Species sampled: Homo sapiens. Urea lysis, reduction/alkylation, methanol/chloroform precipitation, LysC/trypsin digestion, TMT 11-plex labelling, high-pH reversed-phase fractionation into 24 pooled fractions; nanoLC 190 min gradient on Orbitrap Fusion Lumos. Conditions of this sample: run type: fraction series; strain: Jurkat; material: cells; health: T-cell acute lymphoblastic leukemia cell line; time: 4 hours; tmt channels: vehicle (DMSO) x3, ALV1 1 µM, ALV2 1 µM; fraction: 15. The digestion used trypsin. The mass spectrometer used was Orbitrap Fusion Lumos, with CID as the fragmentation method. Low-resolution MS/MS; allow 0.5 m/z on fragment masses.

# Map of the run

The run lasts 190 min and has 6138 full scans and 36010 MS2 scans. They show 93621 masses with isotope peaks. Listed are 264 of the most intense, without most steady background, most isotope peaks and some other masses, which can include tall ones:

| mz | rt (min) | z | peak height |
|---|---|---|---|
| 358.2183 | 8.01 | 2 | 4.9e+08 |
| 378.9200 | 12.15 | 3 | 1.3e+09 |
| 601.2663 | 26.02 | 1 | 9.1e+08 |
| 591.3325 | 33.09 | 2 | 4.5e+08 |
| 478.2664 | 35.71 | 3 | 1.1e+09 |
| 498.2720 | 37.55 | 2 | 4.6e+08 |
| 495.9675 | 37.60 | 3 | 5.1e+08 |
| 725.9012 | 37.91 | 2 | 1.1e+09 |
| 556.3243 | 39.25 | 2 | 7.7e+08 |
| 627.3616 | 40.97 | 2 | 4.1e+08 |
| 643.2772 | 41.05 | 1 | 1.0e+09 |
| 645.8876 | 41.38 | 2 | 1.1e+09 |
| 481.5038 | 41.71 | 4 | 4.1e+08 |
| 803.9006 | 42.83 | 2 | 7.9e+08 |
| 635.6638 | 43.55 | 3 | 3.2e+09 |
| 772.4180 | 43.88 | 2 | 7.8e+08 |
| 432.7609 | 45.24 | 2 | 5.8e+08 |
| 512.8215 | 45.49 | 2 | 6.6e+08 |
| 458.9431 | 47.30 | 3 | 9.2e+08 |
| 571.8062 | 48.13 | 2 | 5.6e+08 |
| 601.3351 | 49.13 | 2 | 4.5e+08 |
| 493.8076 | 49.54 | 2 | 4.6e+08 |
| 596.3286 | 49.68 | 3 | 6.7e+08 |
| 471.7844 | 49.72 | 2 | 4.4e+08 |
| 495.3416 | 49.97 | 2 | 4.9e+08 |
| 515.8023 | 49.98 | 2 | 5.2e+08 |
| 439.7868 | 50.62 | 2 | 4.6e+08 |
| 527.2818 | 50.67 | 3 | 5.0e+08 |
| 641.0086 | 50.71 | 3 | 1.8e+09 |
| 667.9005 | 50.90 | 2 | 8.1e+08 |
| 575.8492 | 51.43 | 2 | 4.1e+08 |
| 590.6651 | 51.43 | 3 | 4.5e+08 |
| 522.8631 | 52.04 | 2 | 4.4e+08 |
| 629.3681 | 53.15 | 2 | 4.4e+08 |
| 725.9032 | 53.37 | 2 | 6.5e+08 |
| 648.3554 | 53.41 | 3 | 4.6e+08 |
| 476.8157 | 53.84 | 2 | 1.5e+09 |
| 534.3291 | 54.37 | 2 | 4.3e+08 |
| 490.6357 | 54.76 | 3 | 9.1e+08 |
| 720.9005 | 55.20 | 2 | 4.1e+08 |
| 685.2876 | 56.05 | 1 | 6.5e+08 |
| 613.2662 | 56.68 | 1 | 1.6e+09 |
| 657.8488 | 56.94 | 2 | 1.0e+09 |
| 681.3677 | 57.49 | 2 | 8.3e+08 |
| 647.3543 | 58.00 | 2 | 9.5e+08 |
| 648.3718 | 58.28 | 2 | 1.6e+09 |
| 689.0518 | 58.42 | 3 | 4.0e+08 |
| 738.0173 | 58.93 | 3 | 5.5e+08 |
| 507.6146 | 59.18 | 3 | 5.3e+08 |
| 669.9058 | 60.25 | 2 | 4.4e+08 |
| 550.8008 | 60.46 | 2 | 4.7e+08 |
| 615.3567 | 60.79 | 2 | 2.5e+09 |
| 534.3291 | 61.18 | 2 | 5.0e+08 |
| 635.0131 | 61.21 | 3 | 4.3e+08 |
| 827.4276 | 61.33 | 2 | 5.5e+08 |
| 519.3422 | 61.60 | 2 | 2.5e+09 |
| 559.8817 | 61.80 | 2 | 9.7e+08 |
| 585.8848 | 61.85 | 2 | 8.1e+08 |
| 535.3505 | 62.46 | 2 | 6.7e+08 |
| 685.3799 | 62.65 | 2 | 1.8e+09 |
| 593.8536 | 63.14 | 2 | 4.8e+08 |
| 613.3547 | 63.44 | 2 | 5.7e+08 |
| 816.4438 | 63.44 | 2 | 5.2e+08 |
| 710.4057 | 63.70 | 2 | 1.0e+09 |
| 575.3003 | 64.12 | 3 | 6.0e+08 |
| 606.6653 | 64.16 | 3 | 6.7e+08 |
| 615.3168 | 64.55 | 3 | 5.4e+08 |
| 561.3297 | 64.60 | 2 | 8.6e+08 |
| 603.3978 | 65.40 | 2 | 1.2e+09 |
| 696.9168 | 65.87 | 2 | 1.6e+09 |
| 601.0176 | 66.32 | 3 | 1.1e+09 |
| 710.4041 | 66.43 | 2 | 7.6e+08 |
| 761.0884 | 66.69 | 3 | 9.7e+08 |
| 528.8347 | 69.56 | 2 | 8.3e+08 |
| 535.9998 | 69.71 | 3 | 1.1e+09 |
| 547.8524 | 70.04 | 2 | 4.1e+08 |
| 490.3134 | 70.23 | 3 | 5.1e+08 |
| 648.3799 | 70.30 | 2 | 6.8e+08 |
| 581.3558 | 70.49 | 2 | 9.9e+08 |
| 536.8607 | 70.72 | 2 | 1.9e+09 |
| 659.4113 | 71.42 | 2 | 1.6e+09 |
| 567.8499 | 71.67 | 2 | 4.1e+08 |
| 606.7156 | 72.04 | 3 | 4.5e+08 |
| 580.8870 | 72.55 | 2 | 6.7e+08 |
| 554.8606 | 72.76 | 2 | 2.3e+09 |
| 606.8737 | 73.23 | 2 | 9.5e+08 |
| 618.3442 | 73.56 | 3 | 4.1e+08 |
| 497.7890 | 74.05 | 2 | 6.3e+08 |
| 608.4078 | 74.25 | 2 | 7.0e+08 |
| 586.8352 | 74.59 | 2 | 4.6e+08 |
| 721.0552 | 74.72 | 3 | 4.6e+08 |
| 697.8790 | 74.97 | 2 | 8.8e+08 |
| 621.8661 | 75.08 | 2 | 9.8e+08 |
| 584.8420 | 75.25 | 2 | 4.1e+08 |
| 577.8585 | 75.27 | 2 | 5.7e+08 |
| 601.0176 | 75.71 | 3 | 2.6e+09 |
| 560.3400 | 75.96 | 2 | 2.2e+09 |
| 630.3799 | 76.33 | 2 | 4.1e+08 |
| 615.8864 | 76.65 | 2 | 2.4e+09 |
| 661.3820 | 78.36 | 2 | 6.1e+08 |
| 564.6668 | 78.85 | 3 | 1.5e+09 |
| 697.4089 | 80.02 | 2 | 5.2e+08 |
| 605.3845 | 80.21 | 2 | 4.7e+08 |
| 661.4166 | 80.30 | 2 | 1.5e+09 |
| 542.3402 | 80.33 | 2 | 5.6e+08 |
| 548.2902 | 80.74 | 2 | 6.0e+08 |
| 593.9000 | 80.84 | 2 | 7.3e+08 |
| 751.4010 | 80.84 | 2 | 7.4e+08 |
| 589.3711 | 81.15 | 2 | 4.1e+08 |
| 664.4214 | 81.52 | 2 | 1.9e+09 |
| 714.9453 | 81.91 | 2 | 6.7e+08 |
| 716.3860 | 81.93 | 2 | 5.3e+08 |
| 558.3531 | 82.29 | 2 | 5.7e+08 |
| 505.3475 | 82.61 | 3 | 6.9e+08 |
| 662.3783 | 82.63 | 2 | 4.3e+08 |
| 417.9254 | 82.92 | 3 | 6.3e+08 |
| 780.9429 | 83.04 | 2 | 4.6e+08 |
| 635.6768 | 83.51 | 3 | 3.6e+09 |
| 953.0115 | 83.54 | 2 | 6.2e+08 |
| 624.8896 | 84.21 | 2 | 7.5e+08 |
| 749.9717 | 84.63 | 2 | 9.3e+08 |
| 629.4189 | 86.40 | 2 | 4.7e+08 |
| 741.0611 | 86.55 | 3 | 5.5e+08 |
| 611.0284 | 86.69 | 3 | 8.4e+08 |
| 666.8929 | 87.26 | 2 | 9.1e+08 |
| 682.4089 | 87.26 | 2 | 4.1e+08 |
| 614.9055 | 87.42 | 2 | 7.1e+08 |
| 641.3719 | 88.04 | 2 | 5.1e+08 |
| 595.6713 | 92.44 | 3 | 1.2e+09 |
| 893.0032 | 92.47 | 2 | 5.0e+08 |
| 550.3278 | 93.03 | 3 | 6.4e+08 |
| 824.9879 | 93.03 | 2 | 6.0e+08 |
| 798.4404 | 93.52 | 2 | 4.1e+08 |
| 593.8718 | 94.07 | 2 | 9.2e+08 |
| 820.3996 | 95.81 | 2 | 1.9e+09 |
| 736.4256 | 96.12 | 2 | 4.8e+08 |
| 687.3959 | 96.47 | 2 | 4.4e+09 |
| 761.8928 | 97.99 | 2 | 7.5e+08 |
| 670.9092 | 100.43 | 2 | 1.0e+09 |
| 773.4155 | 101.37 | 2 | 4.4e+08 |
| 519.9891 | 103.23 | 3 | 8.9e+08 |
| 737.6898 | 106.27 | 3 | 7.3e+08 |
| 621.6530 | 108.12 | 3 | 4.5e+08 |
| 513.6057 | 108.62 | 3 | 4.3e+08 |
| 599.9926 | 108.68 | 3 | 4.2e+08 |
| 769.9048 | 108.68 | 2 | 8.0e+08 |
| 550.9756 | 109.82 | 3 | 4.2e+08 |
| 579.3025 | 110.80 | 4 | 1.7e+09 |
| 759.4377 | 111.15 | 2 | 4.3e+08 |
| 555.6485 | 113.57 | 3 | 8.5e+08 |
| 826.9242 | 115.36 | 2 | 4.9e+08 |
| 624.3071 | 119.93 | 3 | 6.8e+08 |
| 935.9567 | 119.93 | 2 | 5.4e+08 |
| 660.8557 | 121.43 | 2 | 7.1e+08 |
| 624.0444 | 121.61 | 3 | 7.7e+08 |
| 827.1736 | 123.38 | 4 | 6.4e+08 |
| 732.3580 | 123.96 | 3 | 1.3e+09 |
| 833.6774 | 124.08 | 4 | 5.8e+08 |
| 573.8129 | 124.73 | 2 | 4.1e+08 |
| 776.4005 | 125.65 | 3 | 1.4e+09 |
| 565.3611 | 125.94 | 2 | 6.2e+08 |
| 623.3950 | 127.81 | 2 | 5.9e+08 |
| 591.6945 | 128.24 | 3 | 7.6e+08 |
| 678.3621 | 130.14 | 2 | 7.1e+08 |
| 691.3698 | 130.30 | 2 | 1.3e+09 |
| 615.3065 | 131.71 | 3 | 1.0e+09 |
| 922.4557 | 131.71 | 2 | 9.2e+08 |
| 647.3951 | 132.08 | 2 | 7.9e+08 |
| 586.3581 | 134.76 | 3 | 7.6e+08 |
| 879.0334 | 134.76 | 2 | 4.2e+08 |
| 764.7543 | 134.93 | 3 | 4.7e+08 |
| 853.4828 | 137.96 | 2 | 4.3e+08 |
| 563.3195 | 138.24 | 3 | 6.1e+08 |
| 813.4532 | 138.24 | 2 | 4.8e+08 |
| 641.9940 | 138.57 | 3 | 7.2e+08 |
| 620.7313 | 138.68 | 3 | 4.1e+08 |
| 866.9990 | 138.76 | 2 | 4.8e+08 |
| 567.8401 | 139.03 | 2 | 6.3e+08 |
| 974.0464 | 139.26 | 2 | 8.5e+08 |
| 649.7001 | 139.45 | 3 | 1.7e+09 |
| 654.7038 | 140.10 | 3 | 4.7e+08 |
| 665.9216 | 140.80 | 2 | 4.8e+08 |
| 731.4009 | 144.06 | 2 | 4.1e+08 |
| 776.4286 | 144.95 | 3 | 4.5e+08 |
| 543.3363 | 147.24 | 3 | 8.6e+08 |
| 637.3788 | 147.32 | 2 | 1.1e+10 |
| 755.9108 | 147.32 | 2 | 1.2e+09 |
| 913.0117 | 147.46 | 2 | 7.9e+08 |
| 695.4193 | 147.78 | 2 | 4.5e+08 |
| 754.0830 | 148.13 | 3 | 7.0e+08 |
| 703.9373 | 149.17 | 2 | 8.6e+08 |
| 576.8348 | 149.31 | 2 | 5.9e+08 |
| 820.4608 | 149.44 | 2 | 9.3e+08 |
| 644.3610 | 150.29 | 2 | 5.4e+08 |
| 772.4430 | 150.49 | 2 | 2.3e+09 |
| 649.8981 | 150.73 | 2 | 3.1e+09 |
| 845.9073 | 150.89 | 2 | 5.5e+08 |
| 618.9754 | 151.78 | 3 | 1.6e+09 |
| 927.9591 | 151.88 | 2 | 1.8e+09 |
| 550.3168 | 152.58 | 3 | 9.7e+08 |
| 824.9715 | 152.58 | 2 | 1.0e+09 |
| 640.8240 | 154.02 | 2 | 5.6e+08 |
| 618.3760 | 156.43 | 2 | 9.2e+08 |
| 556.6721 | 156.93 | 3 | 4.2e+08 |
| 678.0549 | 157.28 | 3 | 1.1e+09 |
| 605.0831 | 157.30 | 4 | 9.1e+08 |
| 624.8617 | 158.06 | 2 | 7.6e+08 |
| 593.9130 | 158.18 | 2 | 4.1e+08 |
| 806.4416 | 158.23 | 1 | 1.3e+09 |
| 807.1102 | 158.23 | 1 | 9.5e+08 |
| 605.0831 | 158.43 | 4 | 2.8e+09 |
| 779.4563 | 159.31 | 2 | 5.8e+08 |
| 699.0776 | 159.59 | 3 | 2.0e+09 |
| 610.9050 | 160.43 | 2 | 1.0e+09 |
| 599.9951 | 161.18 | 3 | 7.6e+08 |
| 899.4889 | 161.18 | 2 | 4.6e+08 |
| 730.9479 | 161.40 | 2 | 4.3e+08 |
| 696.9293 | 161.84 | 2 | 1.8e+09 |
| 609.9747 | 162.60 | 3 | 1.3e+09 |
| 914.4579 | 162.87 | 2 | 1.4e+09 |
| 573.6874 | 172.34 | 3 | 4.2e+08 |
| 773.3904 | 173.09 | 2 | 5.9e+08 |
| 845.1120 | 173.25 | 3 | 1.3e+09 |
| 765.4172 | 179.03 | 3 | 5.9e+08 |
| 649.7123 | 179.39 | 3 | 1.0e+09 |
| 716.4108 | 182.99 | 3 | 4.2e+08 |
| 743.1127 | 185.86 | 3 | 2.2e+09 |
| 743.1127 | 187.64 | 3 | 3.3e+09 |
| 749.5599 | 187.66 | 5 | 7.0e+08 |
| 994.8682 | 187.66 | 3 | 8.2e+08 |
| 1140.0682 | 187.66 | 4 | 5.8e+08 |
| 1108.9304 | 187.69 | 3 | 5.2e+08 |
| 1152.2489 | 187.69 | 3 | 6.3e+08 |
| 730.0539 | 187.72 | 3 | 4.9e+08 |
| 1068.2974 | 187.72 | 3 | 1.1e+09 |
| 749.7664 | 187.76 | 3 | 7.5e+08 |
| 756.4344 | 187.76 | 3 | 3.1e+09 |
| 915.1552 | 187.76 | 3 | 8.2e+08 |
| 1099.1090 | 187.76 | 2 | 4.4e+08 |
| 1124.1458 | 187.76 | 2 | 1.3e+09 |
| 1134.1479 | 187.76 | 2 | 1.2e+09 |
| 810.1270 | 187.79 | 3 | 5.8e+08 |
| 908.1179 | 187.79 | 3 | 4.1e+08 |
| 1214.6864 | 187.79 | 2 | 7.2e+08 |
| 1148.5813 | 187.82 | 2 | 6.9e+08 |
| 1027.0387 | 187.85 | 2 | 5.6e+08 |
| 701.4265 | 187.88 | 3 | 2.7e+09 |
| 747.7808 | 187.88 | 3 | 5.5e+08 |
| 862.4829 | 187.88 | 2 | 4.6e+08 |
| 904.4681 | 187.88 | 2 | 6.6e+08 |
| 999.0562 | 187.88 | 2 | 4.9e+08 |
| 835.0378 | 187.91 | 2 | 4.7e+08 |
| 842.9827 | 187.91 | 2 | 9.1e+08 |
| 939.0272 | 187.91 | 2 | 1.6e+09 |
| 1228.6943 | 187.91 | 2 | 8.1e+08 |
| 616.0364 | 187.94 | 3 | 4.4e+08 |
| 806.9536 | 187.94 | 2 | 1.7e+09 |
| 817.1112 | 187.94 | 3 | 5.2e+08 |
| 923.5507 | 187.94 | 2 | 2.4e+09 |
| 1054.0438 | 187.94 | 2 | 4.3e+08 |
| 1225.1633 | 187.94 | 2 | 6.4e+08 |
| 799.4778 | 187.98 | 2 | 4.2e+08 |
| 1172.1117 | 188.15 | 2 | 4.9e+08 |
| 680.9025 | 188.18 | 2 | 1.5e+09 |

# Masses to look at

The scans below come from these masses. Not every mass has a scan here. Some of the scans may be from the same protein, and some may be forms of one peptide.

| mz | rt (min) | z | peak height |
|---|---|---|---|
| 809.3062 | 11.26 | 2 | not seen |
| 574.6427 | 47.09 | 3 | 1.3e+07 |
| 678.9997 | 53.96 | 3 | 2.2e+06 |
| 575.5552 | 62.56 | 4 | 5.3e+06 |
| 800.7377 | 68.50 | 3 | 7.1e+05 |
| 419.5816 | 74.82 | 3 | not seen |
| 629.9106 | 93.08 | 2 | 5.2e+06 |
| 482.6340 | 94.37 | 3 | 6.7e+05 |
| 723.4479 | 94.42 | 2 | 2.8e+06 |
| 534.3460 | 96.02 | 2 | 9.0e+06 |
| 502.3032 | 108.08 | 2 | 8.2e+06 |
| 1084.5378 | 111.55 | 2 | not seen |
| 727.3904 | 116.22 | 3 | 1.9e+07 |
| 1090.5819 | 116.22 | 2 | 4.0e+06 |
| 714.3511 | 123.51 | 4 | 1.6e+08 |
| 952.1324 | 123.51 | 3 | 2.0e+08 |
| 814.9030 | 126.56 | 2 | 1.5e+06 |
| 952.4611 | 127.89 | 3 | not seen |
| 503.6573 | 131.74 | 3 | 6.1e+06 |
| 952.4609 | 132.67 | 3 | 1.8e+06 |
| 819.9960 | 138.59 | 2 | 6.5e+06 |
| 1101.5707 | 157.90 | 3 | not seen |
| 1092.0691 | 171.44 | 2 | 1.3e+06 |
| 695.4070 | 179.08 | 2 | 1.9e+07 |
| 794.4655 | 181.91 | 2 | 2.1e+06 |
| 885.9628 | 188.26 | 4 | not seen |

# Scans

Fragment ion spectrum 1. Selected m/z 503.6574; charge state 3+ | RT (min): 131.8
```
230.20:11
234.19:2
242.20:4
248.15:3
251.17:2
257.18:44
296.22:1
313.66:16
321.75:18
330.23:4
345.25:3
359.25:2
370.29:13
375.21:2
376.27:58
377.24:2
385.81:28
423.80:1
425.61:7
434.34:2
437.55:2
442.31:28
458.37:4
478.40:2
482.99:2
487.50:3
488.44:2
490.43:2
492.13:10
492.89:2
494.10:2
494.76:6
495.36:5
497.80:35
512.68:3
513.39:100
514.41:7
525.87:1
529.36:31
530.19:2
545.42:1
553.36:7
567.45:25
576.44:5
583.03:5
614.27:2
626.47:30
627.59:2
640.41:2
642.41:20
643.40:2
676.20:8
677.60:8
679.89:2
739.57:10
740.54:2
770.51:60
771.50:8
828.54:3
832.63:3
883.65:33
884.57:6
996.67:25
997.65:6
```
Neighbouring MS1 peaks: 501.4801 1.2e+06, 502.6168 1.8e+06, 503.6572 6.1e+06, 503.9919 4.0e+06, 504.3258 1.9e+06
Peak assignments: 376.27: y1 +K(tmt) | 513.39: y2 +H | 257.18: y2++ | 626.47: y3 +L | 313.66: y3++ | 739.57: y4 +L | 370.29: y4++ | 434.34: y5++ +Q | 583.03: y8++ +LAL | 345.25: b1 +(tmt)-D | 458.37: b2 +L | 529.36: b3 +A | 642.41: b4 +L | 321.75: b4++ | 770.51: b5 +Q | 385.81: b5++ | 883.65: b6 +L | 442.31: b6++ | 996.67: b7 +L | 567.45: b8++ +H | 495.36: y2-H2O | 497.80: parent-H2O+++ | 377.24: y1 iso1 | 514.41: y2 iso1 | 530.19: b3 iso1 | 627.59: y3 iso1 | 643.40: b4 iso1 | 740.54: y4 iso1 | 771.50: b5 iso1 | 884.57: b6 iso1 | 997.65: b7 iso1
Sequences that fit:
#1 (tmt)-DLALQLLHK(tmt) - firm, 99%

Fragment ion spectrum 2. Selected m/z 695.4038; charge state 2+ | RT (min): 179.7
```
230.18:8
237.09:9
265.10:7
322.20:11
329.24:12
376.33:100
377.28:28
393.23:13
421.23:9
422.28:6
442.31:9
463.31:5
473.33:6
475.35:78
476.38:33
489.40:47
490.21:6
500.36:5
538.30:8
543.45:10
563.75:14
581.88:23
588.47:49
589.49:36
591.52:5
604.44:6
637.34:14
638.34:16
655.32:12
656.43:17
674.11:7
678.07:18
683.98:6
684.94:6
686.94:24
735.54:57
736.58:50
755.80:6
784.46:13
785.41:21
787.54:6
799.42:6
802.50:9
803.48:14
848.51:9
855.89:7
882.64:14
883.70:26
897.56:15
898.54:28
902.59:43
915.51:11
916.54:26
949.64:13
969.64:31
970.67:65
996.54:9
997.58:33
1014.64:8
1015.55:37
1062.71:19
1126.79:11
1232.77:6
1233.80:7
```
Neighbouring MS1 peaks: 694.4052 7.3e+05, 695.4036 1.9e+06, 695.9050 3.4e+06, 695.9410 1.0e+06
Peak assignments: 376.33: y1 +K(tmt) | 475.35: y2 +V | 588.47: y3 +L | 735.54: y4 +F | 882.64: y5 +F | 969.64: y6 +S | 265.10: b2 +TY | 322.20: b3 +G | 421.23: b4 +V | 655.32: b6 +SF | 802.50: b7 +F | 915.51: b8 +L | 1014.64: b9 +V | 637.34: b6-H2O | 784.46: b7-H2O | 897.56: b8-H2O | 996.54: b9-H2O | 237.09: a2 | 393.23: a4 | 377.28: y1 iso1 | 476.38: y2 iso1
Sequences that fit:
#1 TYGVSFFLVK(tmt) - firm, 99%

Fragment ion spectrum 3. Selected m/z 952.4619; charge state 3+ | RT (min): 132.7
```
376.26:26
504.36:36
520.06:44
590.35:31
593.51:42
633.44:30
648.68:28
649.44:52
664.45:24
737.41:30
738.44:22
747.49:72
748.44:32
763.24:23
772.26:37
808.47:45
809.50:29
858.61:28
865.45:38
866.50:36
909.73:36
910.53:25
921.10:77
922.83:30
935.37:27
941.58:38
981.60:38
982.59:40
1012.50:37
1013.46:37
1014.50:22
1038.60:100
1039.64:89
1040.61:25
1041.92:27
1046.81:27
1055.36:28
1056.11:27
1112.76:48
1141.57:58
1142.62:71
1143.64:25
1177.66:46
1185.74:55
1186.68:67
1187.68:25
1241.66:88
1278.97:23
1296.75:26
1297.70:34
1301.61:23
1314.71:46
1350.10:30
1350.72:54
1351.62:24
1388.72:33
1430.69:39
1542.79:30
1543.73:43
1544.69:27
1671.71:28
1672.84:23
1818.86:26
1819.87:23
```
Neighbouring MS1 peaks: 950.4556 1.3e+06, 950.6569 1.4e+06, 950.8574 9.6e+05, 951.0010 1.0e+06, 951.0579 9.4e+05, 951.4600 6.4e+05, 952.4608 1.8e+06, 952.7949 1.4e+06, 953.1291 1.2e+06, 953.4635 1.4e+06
Peak assignments: 376.26: y1 +K(tmt) | 504.36: y2 +Q | 633.44: y3 +E | 747.49: y4 +N | 981.60: y6 +PH | 1038.60: y7 +G | 520.06: y7++ | 1185.74: y8 +F | 593.51: y8++ | 922.83: y13++ | 664.45: y14+++ +F | 590.35: b3 +(tmt)-AC(cam)E | 737.41: b4 +F | 808.47: b5 +A | 865.45: b6 +G | 1012.50: b7 +F | 1141.57: b8 +Q(deam) | 1301.61: b9 +C(cam) | 1542.79: b11 +QI | 772.26: b11++ | 909.73: b13++ +QF | 1055.36: b16++ +GPH | 1296.75: y9-NH3 | 748.44: y4 iso1 | 809.50: b5 iso1
Sequences that fit:
#1 (tmt)-AC(cam)EFAGFQ(deam)C(cam)QIQFGPHNEQK(tmt) - tentative, 55%
#2 (tmt)-AC(cam)EFAGFQC(cam)QIQ(deam)FGPHNEQK(tmt) - speculative, 25%
#3 (tmt)-AC(cam)EFAGFQC(cam)Q(deam)IQFGPHNEQK(tmt) - speculative, 10%
#4 (tmt)-AC(cam)EFAGFQC(cam)QIQFGPHN(deam)EQK(tmt) - speculative, 10%
Localization is not certain.

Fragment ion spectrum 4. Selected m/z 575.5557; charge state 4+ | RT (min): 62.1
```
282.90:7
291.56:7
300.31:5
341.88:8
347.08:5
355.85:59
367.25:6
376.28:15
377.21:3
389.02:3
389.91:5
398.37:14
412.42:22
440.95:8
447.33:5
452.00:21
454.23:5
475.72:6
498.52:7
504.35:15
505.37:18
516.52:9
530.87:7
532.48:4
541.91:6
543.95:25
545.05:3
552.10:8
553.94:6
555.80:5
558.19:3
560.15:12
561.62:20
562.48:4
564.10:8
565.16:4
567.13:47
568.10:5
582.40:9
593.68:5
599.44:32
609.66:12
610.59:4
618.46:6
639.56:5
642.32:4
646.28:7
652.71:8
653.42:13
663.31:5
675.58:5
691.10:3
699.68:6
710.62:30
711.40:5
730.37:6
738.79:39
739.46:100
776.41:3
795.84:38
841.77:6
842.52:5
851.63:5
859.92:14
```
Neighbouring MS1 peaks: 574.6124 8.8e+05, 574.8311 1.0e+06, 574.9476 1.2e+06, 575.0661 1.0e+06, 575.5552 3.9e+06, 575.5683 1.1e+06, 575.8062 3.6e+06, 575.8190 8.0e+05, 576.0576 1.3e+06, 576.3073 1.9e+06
Peak assignments: 376.28: y1 +K(tmt) | 560.15: y3 +PS | 452.00: y5++ +WR | 516.52: y6++ +E | 609.66: y7++ +W | 710.62: y9++ +DS | 738.79: y10++ +G | 795.84: y11++ +I | 859.92: y12++ +Q | 367.25: b1 +(tmt)-H | 454.23: b2 +S | 582.40: b3 +Q | 355.85: b4++ +Q | 412.42: b5++ +I | 377.21: y1 iso1
Sequences that fit:
#1 (tmt)-HSQQIGDSWEWRPSK(tmt) - firm, 99%

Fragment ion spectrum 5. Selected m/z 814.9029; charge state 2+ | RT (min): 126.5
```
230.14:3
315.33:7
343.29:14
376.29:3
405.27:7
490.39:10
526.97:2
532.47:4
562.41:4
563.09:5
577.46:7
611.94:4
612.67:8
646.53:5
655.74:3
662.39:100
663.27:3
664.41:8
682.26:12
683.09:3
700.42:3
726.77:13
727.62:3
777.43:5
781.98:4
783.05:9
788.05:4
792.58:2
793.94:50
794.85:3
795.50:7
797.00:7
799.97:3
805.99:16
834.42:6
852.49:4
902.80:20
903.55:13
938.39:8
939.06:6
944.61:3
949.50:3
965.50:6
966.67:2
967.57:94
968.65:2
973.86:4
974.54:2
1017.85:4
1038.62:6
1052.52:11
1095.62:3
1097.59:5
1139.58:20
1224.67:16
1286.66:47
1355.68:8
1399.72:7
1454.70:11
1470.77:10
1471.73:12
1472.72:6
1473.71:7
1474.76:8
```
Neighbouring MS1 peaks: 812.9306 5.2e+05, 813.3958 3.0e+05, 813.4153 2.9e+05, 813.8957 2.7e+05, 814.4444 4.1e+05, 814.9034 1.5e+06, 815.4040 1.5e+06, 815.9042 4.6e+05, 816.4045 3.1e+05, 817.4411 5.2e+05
Peak assignments: 405.27: y3 +MVR | 662.39: y6 +AGE | 965.50: y9 +MGD | 1052.52: y10 +S | 526.97: y10++ | 1139.58: y11 +S | 1286.66: y12 +F | 343.29: b1 +(tmt)-I | 490.39: b2 +F | 577.46: b3 +S | 664.41: b4 +S | 795.50: b5 +M | 852.49: b6 +G | 967.57: b7 +D | 1038.62: b8 +A | 1095.62: b9 +G | 1224.67: b10 +E | 1355.68: b11 +M | 1454.70: b12 +V | 646.53: b4-H2O | 949.50: b7-H2O | 315.33: a1 | 805.99: parent-H2O++ | 663.27: y6 iso1 | 966.67: y9 iso1 | 968.65: b7 iso1
Sequences that fit:
#1 (tmt)-IFSSMGDAGEMVR - firm, 99%

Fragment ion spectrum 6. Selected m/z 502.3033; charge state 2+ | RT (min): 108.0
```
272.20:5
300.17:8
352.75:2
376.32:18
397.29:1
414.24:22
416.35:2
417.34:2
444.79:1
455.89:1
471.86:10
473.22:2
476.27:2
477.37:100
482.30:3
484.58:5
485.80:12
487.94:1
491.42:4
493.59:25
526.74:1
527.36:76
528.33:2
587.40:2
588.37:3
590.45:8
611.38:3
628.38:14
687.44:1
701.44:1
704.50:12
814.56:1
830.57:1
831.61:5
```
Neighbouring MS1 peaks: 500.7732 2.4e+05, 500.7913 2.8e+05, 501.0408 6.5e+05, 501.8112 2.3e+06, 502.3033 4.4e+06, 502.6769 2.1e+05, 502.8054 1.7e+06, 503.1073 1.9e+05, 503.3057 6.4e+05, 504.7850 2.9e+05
Peak assignments: -
Sequences that fit: no peptide assigned

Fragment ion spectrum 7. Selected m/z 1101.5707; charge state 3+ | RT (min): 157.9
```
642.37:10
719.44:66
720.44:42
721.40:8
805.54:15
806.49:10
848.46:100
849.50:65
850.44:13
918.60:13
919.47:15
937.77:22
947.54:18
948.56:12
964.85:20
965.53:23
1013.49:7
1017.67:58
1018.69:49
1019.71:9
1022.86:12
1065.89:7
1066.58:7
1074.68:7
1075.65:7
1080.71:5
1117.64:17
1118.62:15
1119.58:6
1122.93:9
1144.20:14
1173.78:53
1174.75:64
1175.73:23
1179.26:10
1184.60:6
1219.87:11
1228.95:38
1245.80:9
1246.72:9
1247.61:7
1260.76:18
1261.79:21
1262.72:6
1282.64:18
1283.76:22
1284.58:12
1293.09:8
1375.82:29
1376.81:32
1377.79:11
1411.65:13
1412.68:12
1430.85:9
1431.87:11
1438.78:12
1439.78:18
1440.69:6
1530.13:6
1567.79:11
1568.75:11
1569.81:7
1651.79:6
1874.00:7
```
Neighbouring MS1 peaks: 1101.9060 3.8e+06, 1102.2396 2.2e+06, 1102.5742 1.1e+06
Peak assignments: 719.44: y6 | 848.46: y7 +E | 947.54: y8 +V | 1117.64: y10 +GL | 1245.80: y11 +Q | 1430.85: y13 +GQ | 964.85: y18++ | 1065.89: y20++ +SD | 642.37: b5 | 805.54: b6 +Y | 918.60: b7 +L | 1017.67: b8 +V | 1074.68: b9 +G | 1173.78: b10 +V | 1260.76: b11 +S | 1375.82: b12 +D | 965.53: b18++ | 1293.09: b24++ | 1283.76: b24-H2O++ | 849.50: y7 iso1 | 948.56: y8 iso1 | 1118.62: y10 iso1
Sequences that fit:
#1 (tmt)-AAQAAYLVGVSDPNSQAGQQGLVEPTQFAR - good, 90%

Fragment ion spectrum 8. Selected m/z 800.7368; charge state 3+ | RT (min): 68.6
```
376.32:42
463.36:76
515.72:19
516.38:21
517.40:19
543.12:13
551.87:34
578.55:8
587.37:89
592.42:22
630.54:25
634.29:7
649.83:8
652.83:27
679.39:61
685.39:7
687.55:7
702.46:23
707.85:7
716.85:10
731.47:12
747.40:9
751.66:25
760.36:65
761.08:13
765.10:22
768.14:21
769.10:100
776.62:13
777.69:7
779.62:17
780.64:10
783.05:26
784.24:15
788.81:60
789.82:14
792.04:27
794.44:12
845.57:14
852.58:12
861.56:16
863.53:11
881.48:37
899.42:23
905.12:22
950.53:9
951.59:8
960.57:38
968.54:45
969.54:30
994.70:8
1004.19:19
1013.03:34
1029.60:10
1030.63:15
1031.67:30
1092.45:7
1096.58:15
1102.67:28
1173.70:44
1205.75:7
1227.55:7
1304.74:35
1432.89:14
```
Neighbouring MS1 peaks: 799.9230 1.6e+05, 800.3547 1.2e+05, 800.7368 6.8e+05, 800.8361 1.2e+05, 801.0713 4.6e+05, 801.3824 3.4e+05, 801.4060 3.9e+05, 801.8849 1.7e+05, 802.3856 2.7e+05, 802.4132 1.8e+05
Peak assignments: 376.32: y1 +K(tmt) | 463.36: y2 +S | 592.42: y3 +E | 679.39: y4 +S | 794.44: y5 +N(deam) | 881.48: y6 +S | 968.54: y7 +S | 1096.58: y8 +Q | 1227.55: y9 +M | 649.83: y10++ +A | 685.39: y11++ +A | 630.54: b4 | 731.47: b5 +T | 845.57: b6 +N | 1031.67: b8 +GE | 516.38: b8++ | 1102.67: b9 +A | 551.87: b9++ | 1173.70: b10 +A | 587.37: b10++ | 1304.74: b11 +M | 652.83: b11++ | 1432.89: b12 +Q | 716.85: b12++ | 760.36: b13++ +S | 861.56: b15++ +SN(deam) | 905.12: b16++ +S | 1013.03: b18++ +ES | 863.53: y6-H2O | 950.53: y7-H2O | 578.55: b10-H2O++ | 707.85: b12-H2O++ | 751.66: b13-H2O++ | 852.58: b15-H2O++ | 960.57: b17-H2O++ | 1004.19: b18-H2O++
Sequences that fit:
#1 (tmt)-STVLTNGEAAMQSSN(deam)SESK(tmt) - firm, 99%

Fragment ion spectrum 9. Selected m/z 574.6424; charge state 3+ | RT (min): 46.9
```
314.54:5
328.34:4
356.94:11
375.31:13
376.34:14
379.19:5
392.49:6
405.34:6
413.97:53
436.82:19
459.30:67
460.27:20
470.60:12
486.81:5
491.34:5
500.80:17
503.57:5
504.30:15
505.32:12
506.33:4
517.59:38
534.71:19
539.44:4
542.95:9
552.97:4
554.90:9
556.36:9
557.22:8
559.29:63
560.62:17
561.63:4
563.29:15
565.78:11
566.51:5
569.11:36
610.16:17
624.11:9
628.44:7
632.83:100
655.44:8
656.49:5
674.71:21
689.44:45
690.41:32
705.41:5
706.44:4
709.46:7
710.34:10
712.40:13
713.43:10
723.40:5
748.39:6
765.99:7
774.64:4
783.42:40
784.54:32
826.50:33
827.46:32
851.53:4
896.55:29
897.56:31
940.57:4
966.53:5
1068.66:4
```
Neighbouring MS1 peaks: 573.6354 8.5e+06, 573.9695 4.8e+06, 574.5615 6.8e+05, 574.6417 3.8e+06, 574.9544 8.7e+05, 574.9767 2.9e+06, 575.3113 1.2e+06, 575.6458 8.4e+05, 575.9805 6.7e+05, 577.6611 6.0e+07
Peak assignments: 375.31: y3 +SLR | 504.30: y4 +E | 689.44: y6 +NA | 826.50: y7 +H | 413.97: y7++ | 470.60: y8++ +I | 534.71: y10++ +GA | 632.83: y12++ +PV | 459.30: b2 +(tmt)-ND | 556.36: b3 +P | 655.44: b4 +V | 712.40: b5 +G | 783.42: b6 +A | 896.55: b7 +I | 517.59: b8++ +H | 610.16: b10++ +NA | 674.71: b11++ +E | 774.64: b13++ +SL | 356.94: b5++ or y10+++ | 460.27: b2 iso1 | 656.49: b4 iso1
Sequences that fit:
#1 (tmt)-NDPVGAIHNAESLR - firm, 99%

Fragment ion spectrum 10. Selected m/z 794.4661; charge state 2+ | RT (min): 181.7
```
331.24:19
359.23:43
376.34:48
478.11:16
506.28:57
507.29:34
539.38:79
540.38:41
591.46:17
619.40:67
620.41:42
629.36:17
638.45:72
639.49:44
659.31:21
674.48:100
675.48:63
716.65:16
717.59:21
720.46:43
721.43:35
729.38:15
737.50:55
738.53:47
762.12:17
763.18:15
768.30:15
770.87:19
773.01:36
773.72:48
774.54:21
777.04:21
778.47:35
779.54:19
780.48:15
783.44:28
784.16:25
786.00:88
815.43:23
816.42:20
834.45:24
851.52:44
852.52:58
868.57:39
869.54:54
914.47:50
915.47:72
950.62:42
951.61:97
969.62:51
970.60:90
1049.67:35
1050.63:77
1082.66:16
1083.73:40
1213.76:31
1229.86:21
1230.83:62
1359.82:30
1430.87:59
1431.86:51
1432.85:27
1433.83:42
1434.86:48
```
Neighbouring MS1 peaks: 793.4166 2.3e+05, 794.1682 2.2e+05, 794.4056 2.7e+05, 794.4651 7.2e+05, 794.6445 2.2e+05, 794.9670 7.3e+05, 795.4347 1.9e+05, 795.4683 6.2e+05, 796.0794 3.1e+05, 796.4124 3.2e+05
Peak assignments: 376.34: y1 +K(tmt) | 539.38: y2 +Y | 638.45: y3 +V | 737.50: y4 +V | 868.57: y5 +M | 969.62: y6 +T | 1082.66: y7 +I | 1229.86: y8 +F | 359.23: b1 +(tmt)-E | 506.28: b2 +F | 619.40: b3 +I | 720.46: b4 +T | 851.52: b5 +M | 950.62: b6 +V | 1049.67: b7 +V | 331.24: a1 | 591.46: a3
Sequences that fit:
#1 (tmt)-EFITMVVYK(tmt) - firm, 99%

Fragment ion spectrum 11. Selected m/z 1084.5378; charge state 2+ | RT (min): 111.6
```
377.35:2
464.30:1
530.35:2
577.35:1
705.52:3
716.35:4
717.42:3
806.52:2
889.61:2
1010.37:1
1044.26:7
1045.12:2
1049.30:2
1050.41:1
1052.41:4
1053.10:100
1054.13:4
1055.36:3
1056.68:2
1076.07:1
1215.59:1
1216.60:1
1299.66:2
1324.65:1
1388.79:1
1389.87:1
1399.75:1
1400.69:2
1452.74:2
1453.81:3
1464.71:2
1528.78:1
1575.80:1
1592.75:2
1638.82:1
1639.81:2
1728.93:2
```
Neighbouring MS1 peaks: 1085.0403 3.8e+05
Peak assignments: 530.35: y5 | 716.35: y7 +GE | 705.52: b4 | 1452.74: b10 | 1638.82: b12 +GE
Sequences that fit:
#1 (tmt)-FSIQTM(ox)C(cam)PIEGEGNIAR - good, 90%

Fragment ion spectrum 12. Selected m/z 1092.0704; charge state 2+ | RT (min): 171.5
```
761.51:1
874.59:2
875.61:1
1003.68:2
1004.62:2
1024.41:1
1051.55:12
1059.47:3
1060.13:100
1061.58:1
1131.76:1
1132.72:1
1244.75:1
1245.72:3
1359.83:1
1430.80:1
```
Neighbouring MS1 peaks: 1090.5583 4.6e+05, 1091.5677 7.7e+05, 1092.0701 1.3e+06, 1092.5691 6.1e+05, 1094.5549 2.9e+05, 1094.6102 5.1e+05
Peak assignments: 1051.55: y9 | 761.51: b4 | 874.59: b5 +L | 1244.75: b8 +EQL | 875.61: b5 iso1
Sequences that fit:
#1 (tmt)-FQQQLEQLNAM(ox)GFLNR at M+1 - tentative, 50%
#2 (tmt)-FQQQLEQLNSMGFINR at M+1 - tentative, 40%
Different peptides fit this precursor.

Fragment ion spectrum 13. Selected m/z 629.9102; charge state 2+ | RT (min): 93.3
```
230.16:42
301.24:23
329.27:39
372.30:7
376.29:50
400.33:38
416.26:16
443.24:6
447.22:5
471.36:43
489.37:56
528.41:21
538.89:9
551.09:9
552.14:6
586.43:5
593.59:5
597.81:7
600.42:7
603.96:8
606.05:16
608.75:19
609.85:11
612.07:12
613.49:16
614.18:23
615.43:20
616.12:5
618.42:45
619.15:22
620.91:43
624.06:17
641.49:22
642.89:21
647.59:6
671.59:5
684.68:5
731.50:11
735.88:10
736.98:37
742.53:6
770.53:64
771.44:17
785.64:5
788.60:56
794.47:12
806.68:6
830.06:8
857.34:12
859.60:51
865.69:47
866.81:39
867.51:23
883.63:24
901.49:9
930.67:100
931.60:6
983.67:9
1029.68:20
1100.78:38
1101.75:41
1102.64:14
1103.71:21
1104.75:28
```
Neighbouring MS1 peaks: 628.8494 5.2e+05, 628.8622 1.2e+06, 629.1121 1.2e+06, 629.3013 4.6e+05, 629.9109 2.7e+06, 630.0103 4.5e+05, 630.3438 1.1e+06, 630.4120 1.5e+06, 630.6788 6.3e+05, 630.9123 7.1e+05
Peak assignments: 376.29: y1 +K(tmt) | 489.37: y2 +I | 618.42: y3 +Q(deam) | 731.50: y4 +L | 788.60: y5 +G | 859.60: y6 +A | 930.67: y7 +A | 329.27: b1 +(tmt)-V | 400.33: b2 +A | 471.36: b3 +A | 528.41: b4 +G | 641.49: b5 +L | 770.53: b6 +Q(deam) | 883.63: b7 +I | 600.42: y3-H2O | 301.24: a1 | 372.30: a2 | 443.24: a3 | 613.49: a5 | 742.53: a6 | 620.91: parent-H2O++ | 771.44: b6 iso1 | 931.60: y7 iso1
Sequences that fit:
#1 (tmt)-VAAGLQ(deam)IK(tmt) - firm, 99%

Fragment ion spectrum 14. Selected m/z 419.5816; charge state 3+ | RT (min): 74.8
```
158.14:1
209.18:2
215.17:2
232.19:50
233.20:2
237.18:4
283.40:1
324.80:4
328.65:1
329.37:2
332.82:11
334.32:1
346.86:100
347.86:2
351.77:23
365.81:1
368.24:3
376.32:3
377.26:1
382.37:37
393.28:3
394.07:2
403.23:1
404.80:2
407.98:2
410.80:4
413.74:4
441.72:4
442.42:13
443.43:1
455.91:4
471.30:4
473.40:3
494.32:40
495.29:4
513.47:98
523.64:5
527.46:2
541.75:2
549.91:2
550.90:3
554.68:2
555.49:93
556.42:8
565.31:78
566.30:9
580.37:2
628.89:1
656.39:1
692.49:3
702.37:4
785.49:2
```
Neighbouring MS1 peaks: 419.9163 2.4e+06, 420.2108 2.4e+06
Peak assignments: 232.19: y2 +GR | 494.32: y4 +FD | 565.31: y5 +A | 702.37: y6 +H | 351.77: y6++ | 329.37: b1 +(tmt)-V | 442.42: b2 +L | 555.49: b3 +L | 692.49: b4 +H | 346.86: b4++ | 382.37: b5++ +A | 513.47: b7++ +FD | 215.17: y2-NH3 | 443.43: b2 iso1 | 495.29: y4 iso1 | 556.42: b3 iso1 | 566.30: y5 iso1
Sequences that fit:
#1 (tmt)-VLLHAFDGR - firm, 99%

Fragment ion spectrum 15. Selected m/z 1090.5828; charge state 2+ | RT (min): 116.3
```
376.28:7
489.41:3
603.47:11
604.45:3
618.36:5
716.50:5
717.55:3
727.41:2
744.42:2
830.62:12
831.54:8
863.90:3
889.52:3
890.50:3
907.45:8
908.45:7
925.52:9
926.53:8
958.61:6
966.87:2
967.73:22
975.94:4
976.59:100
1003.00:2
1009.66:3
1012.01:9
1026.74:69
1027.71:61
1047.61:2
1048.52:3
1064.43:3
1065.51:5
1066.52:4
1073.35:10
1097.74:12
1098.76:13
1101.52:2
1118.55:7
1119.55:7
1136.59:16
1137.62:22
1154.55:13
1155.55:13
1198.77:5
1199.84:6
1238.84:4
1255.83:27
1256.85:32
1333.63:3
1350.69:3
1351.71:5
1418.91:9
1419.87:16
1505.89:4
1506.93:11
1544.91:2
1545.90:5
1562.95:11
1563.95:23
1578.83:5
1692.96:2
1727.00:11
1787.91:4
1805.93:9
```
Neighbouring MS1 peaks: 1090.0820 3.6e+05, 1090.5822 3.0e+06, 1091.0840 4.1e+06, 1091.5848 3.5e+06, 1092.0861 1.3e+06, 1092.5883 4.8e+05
Peak assignments: 376.28: y1 +K(tmt) | 489.41: y2 +I | 603.47: y3 +N | 716.50: y4 +L | 830.62: y5 +N | 1026.74: y7 +PV | 1097.74: y8 +A | 1198.77: y9 +T | 1255.83: y10 +G | 1418.91: y11 +Y | 1505.89: y12 +S | 1562.95: y13 +G | 1012.01: y17++ | 618.36: b6 | 925.52: b9 +GSY | 1154.55: b12 +GTA | 1350.69: b14 +PV | 1009.66: y7-NH3 | 1238.84: y10-NH3 | 1544.91: y13-H2O | 1545.90: y13-NH3 | 744.42: b8-H2O | 907.45: b9-H2O | 1065.51: b11-H2O | 1136.59: b12-H2O | 1137.62: b12-NH3 | 1333.63: b14-NH3 | 1787.91: b18-NH3 | 604.45: y3 iso1 | 717.55: y4 iso1 | 831.54: y5 iso1
Sequences that fit:
#1 TGAPQYGSYGTAPVNLNIK(tmt) - firm, 99%

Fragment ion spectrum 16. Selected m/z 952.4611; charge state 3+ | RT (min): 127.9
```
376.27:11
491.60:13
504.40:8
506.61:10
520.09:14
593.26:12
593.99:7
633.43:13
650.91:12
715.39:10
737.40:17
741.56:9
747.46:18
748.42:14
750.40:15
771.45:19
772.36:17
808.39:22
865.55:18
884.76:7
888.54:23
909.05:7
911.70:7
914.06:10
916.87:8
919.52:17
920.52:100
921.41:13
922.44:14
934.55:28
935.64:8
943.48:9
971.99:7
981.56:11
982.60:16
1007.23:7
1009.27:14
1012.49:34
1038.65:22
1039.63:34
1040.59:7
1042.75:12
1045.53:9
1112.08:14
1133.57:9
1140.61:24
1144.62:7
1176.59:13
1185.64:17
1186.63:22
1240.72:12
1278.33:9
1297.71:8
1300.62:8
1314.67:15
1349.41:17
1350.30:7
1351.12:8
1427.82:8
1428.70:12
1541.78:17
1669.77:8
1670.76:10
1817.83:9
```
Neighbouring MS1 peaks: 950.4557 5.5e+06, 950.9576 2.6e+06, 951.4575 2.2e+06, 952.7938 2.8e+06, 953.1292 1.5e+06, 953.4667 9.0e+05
Peak assignments: 376.27: y1 +K(tmt) | 504.40: y2 +Q | 633.43: y3 +E | 748.42: y4 +N(deam) | 982.60: y6 +PH | 1039.63: y7 +G | 1186.63: y8 +F | 593.99: y8++ | 1314.67: y9 +Q | 1427.82: y10 +I | 922.44: y13++ +QC(cam)Q | 1133.57: y17++ | 1278.33: y19++ +C(cam)E | 737.40: b4 | 808.39: b5 +A | 865.55: b6 +G | 1012.49: b7 +F | 1140.61: b8 +Q | 1300.62: b9 +C(cam) | 650.91: b9++ | 1428.70: b10 +Q | 1541.78: b11 +I | 771.45: b11++ | 1669.77: b12 +Q | 909.05: b13++ +F | 1112.08: b17++ | 1176.59: b18++ +E | 1240.72: b19++ +Q | 1297.71: y9-NH3 | 1045.53: b16-H2O++ | 1040.59: y7 iso1 | 1670.76: b12 iso1
Sequences that fit:
#1 (tmt)-AC(cam)EFAGFQC(cam)QIQFGPHN(deam)EQK(tmt) - tentative, 60%
#2 (tmt)-AC(cam)EFAGFQC(cam)QIQ(deam)FGPHNEQK(tmt) - speculative, 35%
Localization is not certain.

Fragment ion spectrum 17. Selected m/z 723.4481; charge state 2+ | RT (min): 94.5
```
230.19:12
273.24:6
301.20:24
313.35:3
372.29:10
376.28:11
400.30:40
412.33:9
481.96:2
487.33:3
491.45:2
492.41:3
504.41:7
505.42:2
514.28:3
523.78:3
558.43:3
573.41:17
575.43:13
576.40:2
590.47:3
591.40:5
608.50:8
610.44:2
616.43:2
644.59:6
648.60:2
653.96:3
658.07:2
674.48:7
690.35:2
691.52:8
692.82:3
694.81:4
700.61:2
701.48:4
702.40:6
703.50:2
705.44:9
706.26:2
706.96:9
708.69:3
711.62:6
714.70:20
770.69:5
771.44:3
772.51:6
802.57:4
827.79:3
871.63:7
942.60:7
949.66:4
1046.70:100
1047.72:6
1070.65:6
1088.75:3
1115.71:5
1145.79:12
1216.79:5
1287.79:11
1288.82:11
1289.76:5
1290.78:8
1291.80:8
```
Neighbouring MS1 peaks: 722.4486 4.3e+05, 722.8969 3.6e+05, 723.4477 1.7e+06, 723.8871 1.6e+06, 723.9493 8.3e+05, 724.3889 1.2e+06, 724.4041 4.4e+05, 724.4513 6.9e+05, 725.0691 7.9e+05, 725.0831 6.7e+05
Peak assignments: 376.28: y1 +K(tmt) | 504.41: y2 +Q | 575.43: y3 +A | 674.48: y4 +V | 802.57: y5 +Q | 949.66: y6 +F | 1046.70: y7 +P | 1145.79: y8 +V | 573.41: y8++ | 301.20: b1 +(tmt)-A | 400.30: b2 +V | 772.51: b5 +PFQ | 871.63: b6 +V | 942.60: b7 +A | 1070.65: b8 +Q | 487.33: y2-NH3 | 558.43: y3-NH3 | 273.24: a1 | 372.29: a2 | 616.43: a4 | 714.70: parent-H2O++ | 505.42: y2 iso1 | 576.40: y3 iso1 | 1047.72: y7 iso1
Sequences that fit:
#1 (tmt)-AVPFQVAQK(tmt) - firm, 99%

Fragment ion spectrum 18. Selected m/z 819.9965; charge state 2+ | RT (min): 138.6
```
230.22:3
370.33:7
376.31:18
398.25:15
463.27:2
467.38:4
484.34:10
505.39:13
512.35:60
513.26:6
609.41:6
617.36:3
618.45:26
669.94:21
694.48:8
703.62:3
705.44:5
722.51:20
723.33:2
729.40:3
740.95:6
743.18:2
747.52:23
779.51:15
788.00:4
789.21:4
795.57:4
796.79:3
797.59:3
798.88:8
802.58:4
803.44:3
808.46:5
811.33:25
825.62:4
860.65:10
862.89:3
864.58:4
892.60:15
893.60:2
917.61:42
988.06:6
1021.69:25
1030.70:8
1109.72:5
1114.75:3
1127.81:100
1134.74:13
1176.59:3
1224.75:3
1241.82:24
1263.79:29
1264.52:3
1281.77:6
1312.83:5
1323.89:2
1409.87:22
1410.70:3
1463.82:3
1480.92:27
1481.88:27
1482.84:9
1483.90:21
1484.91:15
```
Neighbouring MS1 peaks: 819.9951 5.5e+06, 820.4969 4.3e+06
Peak assignments: 376.31: y1 +K(tmt) | 505.39: y2 +E | 618.45: y3 +I | 747.52: y4 +E | 860.65: y5 +I | 917.61: y6 +G | 1030.70: y7 +L | 1127.81: y8 +P | 1241.82: y9 +N | 1312.83: y10 +A | 398.25: b2 +(tmt)-PA | 512.35: b3 +N | 609.41: b4 +P | 722.51: b5 +L | 779.51: b6 +G | 892.60: b7 +I | 1021.69: b8 +E | 1134.74: b9 +I | 1263.79: b10 +E | 729.40: y4-H2O | 1109.72: y8-H2O | 1224.75: y9-NH3 | 705.44: b5-NH3 | 370.33: a2 | 484.34: a3 | 694.48: a5 | 864.58: a7 | 811.33: parent-H2O++ | 513.26: b3 iso1 | 723.33: b5 iso1 | 893.60: b7 iso1
Sequences that fit:
#1 (tmt)-PANPLGIEIEK(tmt) - firm, 99%

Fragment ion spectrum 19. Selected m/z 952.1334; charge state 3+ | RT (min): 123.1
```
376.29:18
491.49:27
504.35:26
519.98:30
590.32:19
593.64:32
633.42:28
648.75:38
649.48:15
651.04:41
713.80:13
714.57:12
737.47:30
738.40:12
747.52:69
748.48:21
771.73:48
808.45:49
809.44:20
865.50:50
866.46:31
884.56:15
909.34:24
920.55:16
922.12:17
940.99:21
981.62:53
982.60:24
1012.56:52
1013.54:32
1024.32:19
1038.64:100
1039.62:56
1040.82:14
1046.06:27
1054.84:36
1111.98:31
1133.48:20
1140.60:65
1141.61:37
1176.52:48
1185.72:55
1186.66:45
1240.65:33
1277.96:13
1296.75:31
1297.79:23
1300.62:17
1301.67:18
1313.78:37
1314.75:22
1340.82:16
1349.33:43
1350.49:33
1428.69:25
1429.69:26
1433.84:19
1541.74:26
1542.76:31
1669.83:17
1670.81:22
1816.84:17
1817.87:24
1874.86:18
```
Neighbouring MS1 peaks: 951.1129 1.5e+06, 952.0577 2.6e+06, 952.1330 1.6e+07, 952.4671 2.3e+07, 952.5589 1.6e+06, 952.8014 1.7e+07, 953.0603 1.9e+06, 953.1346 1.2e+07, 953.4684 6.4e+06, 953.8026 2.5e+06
Peak assignments: 376.29: y1 +K(tmt) | 504.35: y2 +Q | 633.42: y3 +E | 747.52: y4 +N | 884.56: y5 +H | 981.62: y6 +P | 491.49: y6++ | 1038.64: y7 +G | 519.98: y7++ | 1185.72: y8 +F | 593.64: y8++ | 1313.78: y9 +Q | 713.80: y10++ +I | 922.12: y13++ +QC(cam)Q | 1024.32: y15++ +GF | 1133.48: y17++ +FA | 1277.96: y19++ +C(cam)E | 590.32: b3 +(tmt)-AC(cam)E | 737.47: b4 +F | 808.45: b5 +A | 865.50: b6 +G | 1012.56: b7 +F | 1140.60: b8 +Q | 1300.62: b9 +C(cam) | 651.04: b9++ | 1428.69: b10 +Q | 1541.74: b11 +I | 771.73: b11++ | 1669.83: b12 +Q | 1816.84: b13 +F | 909.34: b13++ | 1054.84: b16++ +GPH | 1111.98: b17++ +N | 1176.52: b18++ +E | 1296.75: y9-NH3 | 738.40: b4 iso1 | 748.48: y4 iso1 | 809.44: b5 iso1 | 866.46: b6 iso1 | 982.60: y6 iso1 | 1013.54: b7 iso1 | 1039.62: y7 iso1 | 1141.61: b8 iso1 | 1186.66: y8 iso1 | 1297.79: y9-NH3 iso1 | 1301.67: b9 iso1 | 1314.75: y9 iso1 | 1429.69: b10 iso1 | 1542.76: b11 iso1
Sequences that fit:
#1 (tmt)-AC(cam)EFAGFQC(cam)QIQFGPHNEQK(tmt) - firm, 99%

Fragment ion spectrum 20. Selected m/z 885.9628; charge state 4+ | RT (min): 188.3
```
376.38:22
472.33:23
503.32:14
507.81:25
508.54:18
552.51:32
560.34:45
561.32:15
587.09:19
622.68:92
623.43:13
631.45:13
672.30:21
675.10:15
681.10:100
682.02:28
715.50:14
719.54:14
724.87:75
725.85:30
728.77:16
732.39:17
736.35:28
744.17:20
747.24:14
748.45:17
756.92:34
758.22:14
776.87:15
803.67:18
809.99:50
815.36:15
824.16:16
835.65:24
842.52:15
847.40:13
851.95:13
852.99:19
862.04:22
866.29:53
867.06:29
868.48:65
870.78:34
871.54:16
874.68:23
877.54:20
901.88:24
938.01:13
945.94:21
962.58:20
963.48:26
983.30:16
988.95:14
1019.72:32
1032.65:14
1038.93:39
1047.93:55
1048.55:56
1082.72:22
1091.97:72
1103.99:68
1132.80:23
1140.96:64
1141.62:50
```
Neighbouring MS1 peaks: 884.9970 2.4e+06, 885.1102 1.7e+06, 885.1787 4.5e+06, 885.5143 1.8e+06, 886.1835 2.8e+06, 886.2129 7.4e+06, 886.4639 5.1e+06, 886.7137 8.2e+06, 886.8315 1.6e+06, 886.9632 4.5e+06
Peak assignments: 503.32: y4 | 560.34: y5 +G | 631.45: y6 +A | 732.39: y7 +T | 870.78: y16++ | 962.58: y18++ +IA | 1047.93: y20++ +GI | 1140.96: y22++ +VS | 747.24: b5 | 1032.65: b8 +ITA | 866.29: b16++ | 901.88: b17++ +A | 842.52: b6-H2O | 561.32: y5 iso1
Sequences that fit:
#1 (tmt)-GTQAC(cam)ITAASAVSGIIADLDTTIMFATAGTLNR - good, 90%

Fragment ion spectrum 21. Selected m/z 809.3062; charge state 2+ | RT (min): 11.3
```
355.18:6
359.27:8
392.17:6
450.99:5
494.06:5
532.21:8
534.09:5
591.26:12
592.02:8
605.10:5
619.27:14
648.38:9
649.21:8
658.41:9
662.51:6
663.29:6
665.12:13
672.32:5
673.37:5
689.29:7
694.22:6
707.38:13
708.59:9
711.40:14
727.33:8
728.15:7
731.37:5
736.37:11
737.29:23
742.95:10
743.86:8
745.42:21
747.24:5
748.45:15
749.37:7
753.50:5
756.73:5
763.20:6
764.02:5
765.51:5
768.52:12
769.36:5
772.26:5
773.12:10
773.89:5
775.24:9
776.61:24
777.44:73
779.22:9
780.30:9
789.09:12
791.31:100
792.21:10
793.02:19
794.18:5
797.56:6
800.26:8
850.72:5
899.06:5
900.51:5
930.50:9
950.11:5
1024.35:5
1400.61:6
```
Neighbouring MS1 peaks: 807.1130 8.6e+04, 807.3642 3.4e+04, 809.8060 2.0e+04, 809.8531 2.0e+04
Peak assignments: -
Sequences that fit: unassigned

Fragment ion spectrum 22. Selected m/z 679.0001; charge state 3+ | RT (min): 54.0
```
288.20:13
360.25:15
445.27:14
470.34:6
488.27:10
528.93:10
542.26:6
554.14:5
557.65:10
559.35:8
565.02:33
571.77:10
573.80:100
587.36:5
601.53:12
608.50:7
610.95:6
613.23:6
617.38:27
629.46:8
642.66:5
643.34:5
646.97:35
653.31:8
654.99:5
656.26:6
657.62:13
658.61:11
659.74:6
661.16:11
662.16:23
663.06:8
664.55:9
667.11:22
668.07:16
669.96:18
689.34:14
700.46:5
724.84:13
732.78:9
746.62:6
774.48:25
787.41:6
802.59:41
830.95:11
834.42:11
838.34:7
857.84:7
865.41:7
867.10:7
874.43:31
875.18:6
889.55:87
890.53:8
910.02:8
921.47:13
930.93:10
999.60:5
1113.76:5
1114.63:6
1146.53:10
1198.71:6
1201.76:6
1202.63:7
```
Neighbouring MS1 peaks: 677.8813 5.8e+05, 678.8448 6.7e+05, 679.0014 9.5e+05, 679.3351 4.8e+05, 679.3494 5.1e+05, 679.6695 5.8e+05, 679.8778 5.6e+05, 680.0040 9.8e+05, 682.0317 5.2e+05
Peak assignments: 360.25: y3 +GQR | 488.27: y4 +Q | 559.35: y5 +A | 834.42: y7 +C(cam)D | 921.47: y8 +S | 1146.53: y10 +PQ | 573.80: y10++ | 617.38: y11++ +S | 689.34: b4 | 802.59: b5 +I | 889.55: b6 +S | 445.27: b6++ | 1114.63: b8 +PQ | 1201.76: b9 +S | 601.53: b9++ | 867.10: b14++ | 930.93: b15++ +Q | 470.34: y4-H2O | 565.02: y10-H2O++ | 608.50: y11-H2O++ | 774.48: b12++ or a5 | 890.53: b6 iso1
Sequences that fit:
#1 (tmt)-PQSFISPQSC(cam)DAQGQR - firm, 99%

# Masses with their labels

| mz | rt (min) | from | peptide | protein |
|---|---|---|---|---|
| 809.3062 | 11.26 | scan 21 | unknown | - |
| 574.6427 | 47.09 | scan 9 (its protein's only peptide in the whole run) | (tmt)-NDPVGAIHNAESLR | BCS1L (rests on one peptide) |
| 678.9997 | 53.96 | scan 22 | (tmt)-PQSFISPQSC(cam)DAQGQR | CAPN7 |
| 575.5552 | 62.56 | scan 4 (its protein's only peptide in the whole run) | (tmt)-HSQQIGDSWEWRPSK(tmt) | ATG10 (rests on one peptide) |
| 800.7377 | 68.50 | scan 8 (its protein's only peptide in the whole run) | (tmt)-STVLTNGEAAMQSSN(deam)SESK(tmt) | DDX18 (rests on one peptide) |
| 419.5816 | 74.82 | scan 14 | (tmt)-VLLHAFDGR | TATDN3 |
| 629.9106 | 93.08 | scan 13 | (tmt)-VAAGLQ(deam)IK(tmt) | KPNB1 |
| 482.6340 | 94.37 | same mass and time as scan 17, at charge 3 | (tmt)-AVPFQVAQK(tmt) | AEN |
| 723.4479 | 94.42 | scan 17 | (tmt)-AVPFQVAQK(tmt) | AEN |
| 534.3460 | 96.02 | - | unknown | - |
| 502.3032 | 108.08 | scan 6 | unknown | - |
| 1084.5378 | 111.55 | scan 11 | (tmt)-FSIQTM(ox)C(cam)PIEGEGNIAR | AIMP2 |
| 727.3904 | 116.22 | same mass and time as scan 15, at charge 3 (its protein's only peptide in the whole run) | TGAPQYGSYGTAPVNLNIK(tmt) | FIP1L1 (rests on one peptide) |
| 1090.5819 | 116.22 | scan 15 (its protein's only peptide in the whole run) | TGAPQYGSYGTAPVNLNIK(tmt) | FIP1L1 (rests on one peptide) |
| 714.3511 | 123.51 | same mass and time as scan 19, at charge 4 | (tmt)-AC(cam)EFAGFQC(cam)QIQFGPHNEQK(tmt) | TLN1 |
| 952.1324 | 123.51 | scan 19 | (tmt)-AC(cam)EFAGFQC(cam)QIQFGPHNEQK(tmt) | TLN1 |
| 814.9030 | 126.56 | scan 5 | (tmt)-IFSSMGDAGEMVR | TLN1 (or a close relative) |
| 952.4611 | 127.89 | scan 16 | (tmt)-AC(cam)EFAGFQC(cam)QIQFGPHN(deam)EQK(tmt) (site uncertain) | TLN1 |
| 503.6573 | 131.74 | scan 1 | (tmt)-DLALQLLHK(tmt) | AEN |
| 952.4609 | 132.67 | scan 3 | (tmt)-AC(cam)EFAGFQ(deam)C(cam)QIQFGPHNEQK(tmt) (site uncertain) | TLN1 |
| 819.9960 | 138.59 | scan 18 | (tmt)-PANPLGIEIEK(tmt) | EXOC2 |
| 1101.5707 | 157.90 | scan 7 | (tmt)-AAQAAYLVGVSDPNSQAGQQGLVEPTQFAR | TLN1 |
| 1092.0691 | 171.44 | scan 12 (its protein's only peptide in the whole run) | (tmt)-FQQQLEQLNAM(ox)GFLNR at M+1 (only a guess) | UBQLN2, if the peptide is right (rests on one peptide) |
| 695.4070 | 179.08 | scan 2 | TYGVSFFLVK(tmt) | TLN1 (or a close relative) |
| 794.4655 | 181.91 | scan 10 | (tmt)-EFITMVVYK(tmt) | CAPN7 |
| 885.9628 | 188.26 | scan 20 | (tmt)-GTQAC(cam)ITAASAVSGIIADLDTTIMFATAGTLNR | TLN1 |

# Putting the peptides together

- Scans 1 and 17: 2 peptides of Apoptosis-enhancing nuclease (AEN, Q8WTP8). These scans cover residues 171-179 and 236-244 of its 325 residues.
- Scans 2, 3, 5, 7, 16, 19 and 20: 5 peptides of Talin-1 (TLN1, Q9Y490). These scans cover residues 235-254, 307-316, 812-824, 1440-1469 and 1974-2006 of its 2541 residues. 2 of the peptides could also come from a close relative.
- Scans 10 and 22: 2 peptides of Calpain-7 (CAPN7, Q9Y6W3). These scans cover residues 188-203 and 604-612 of its 813 residues.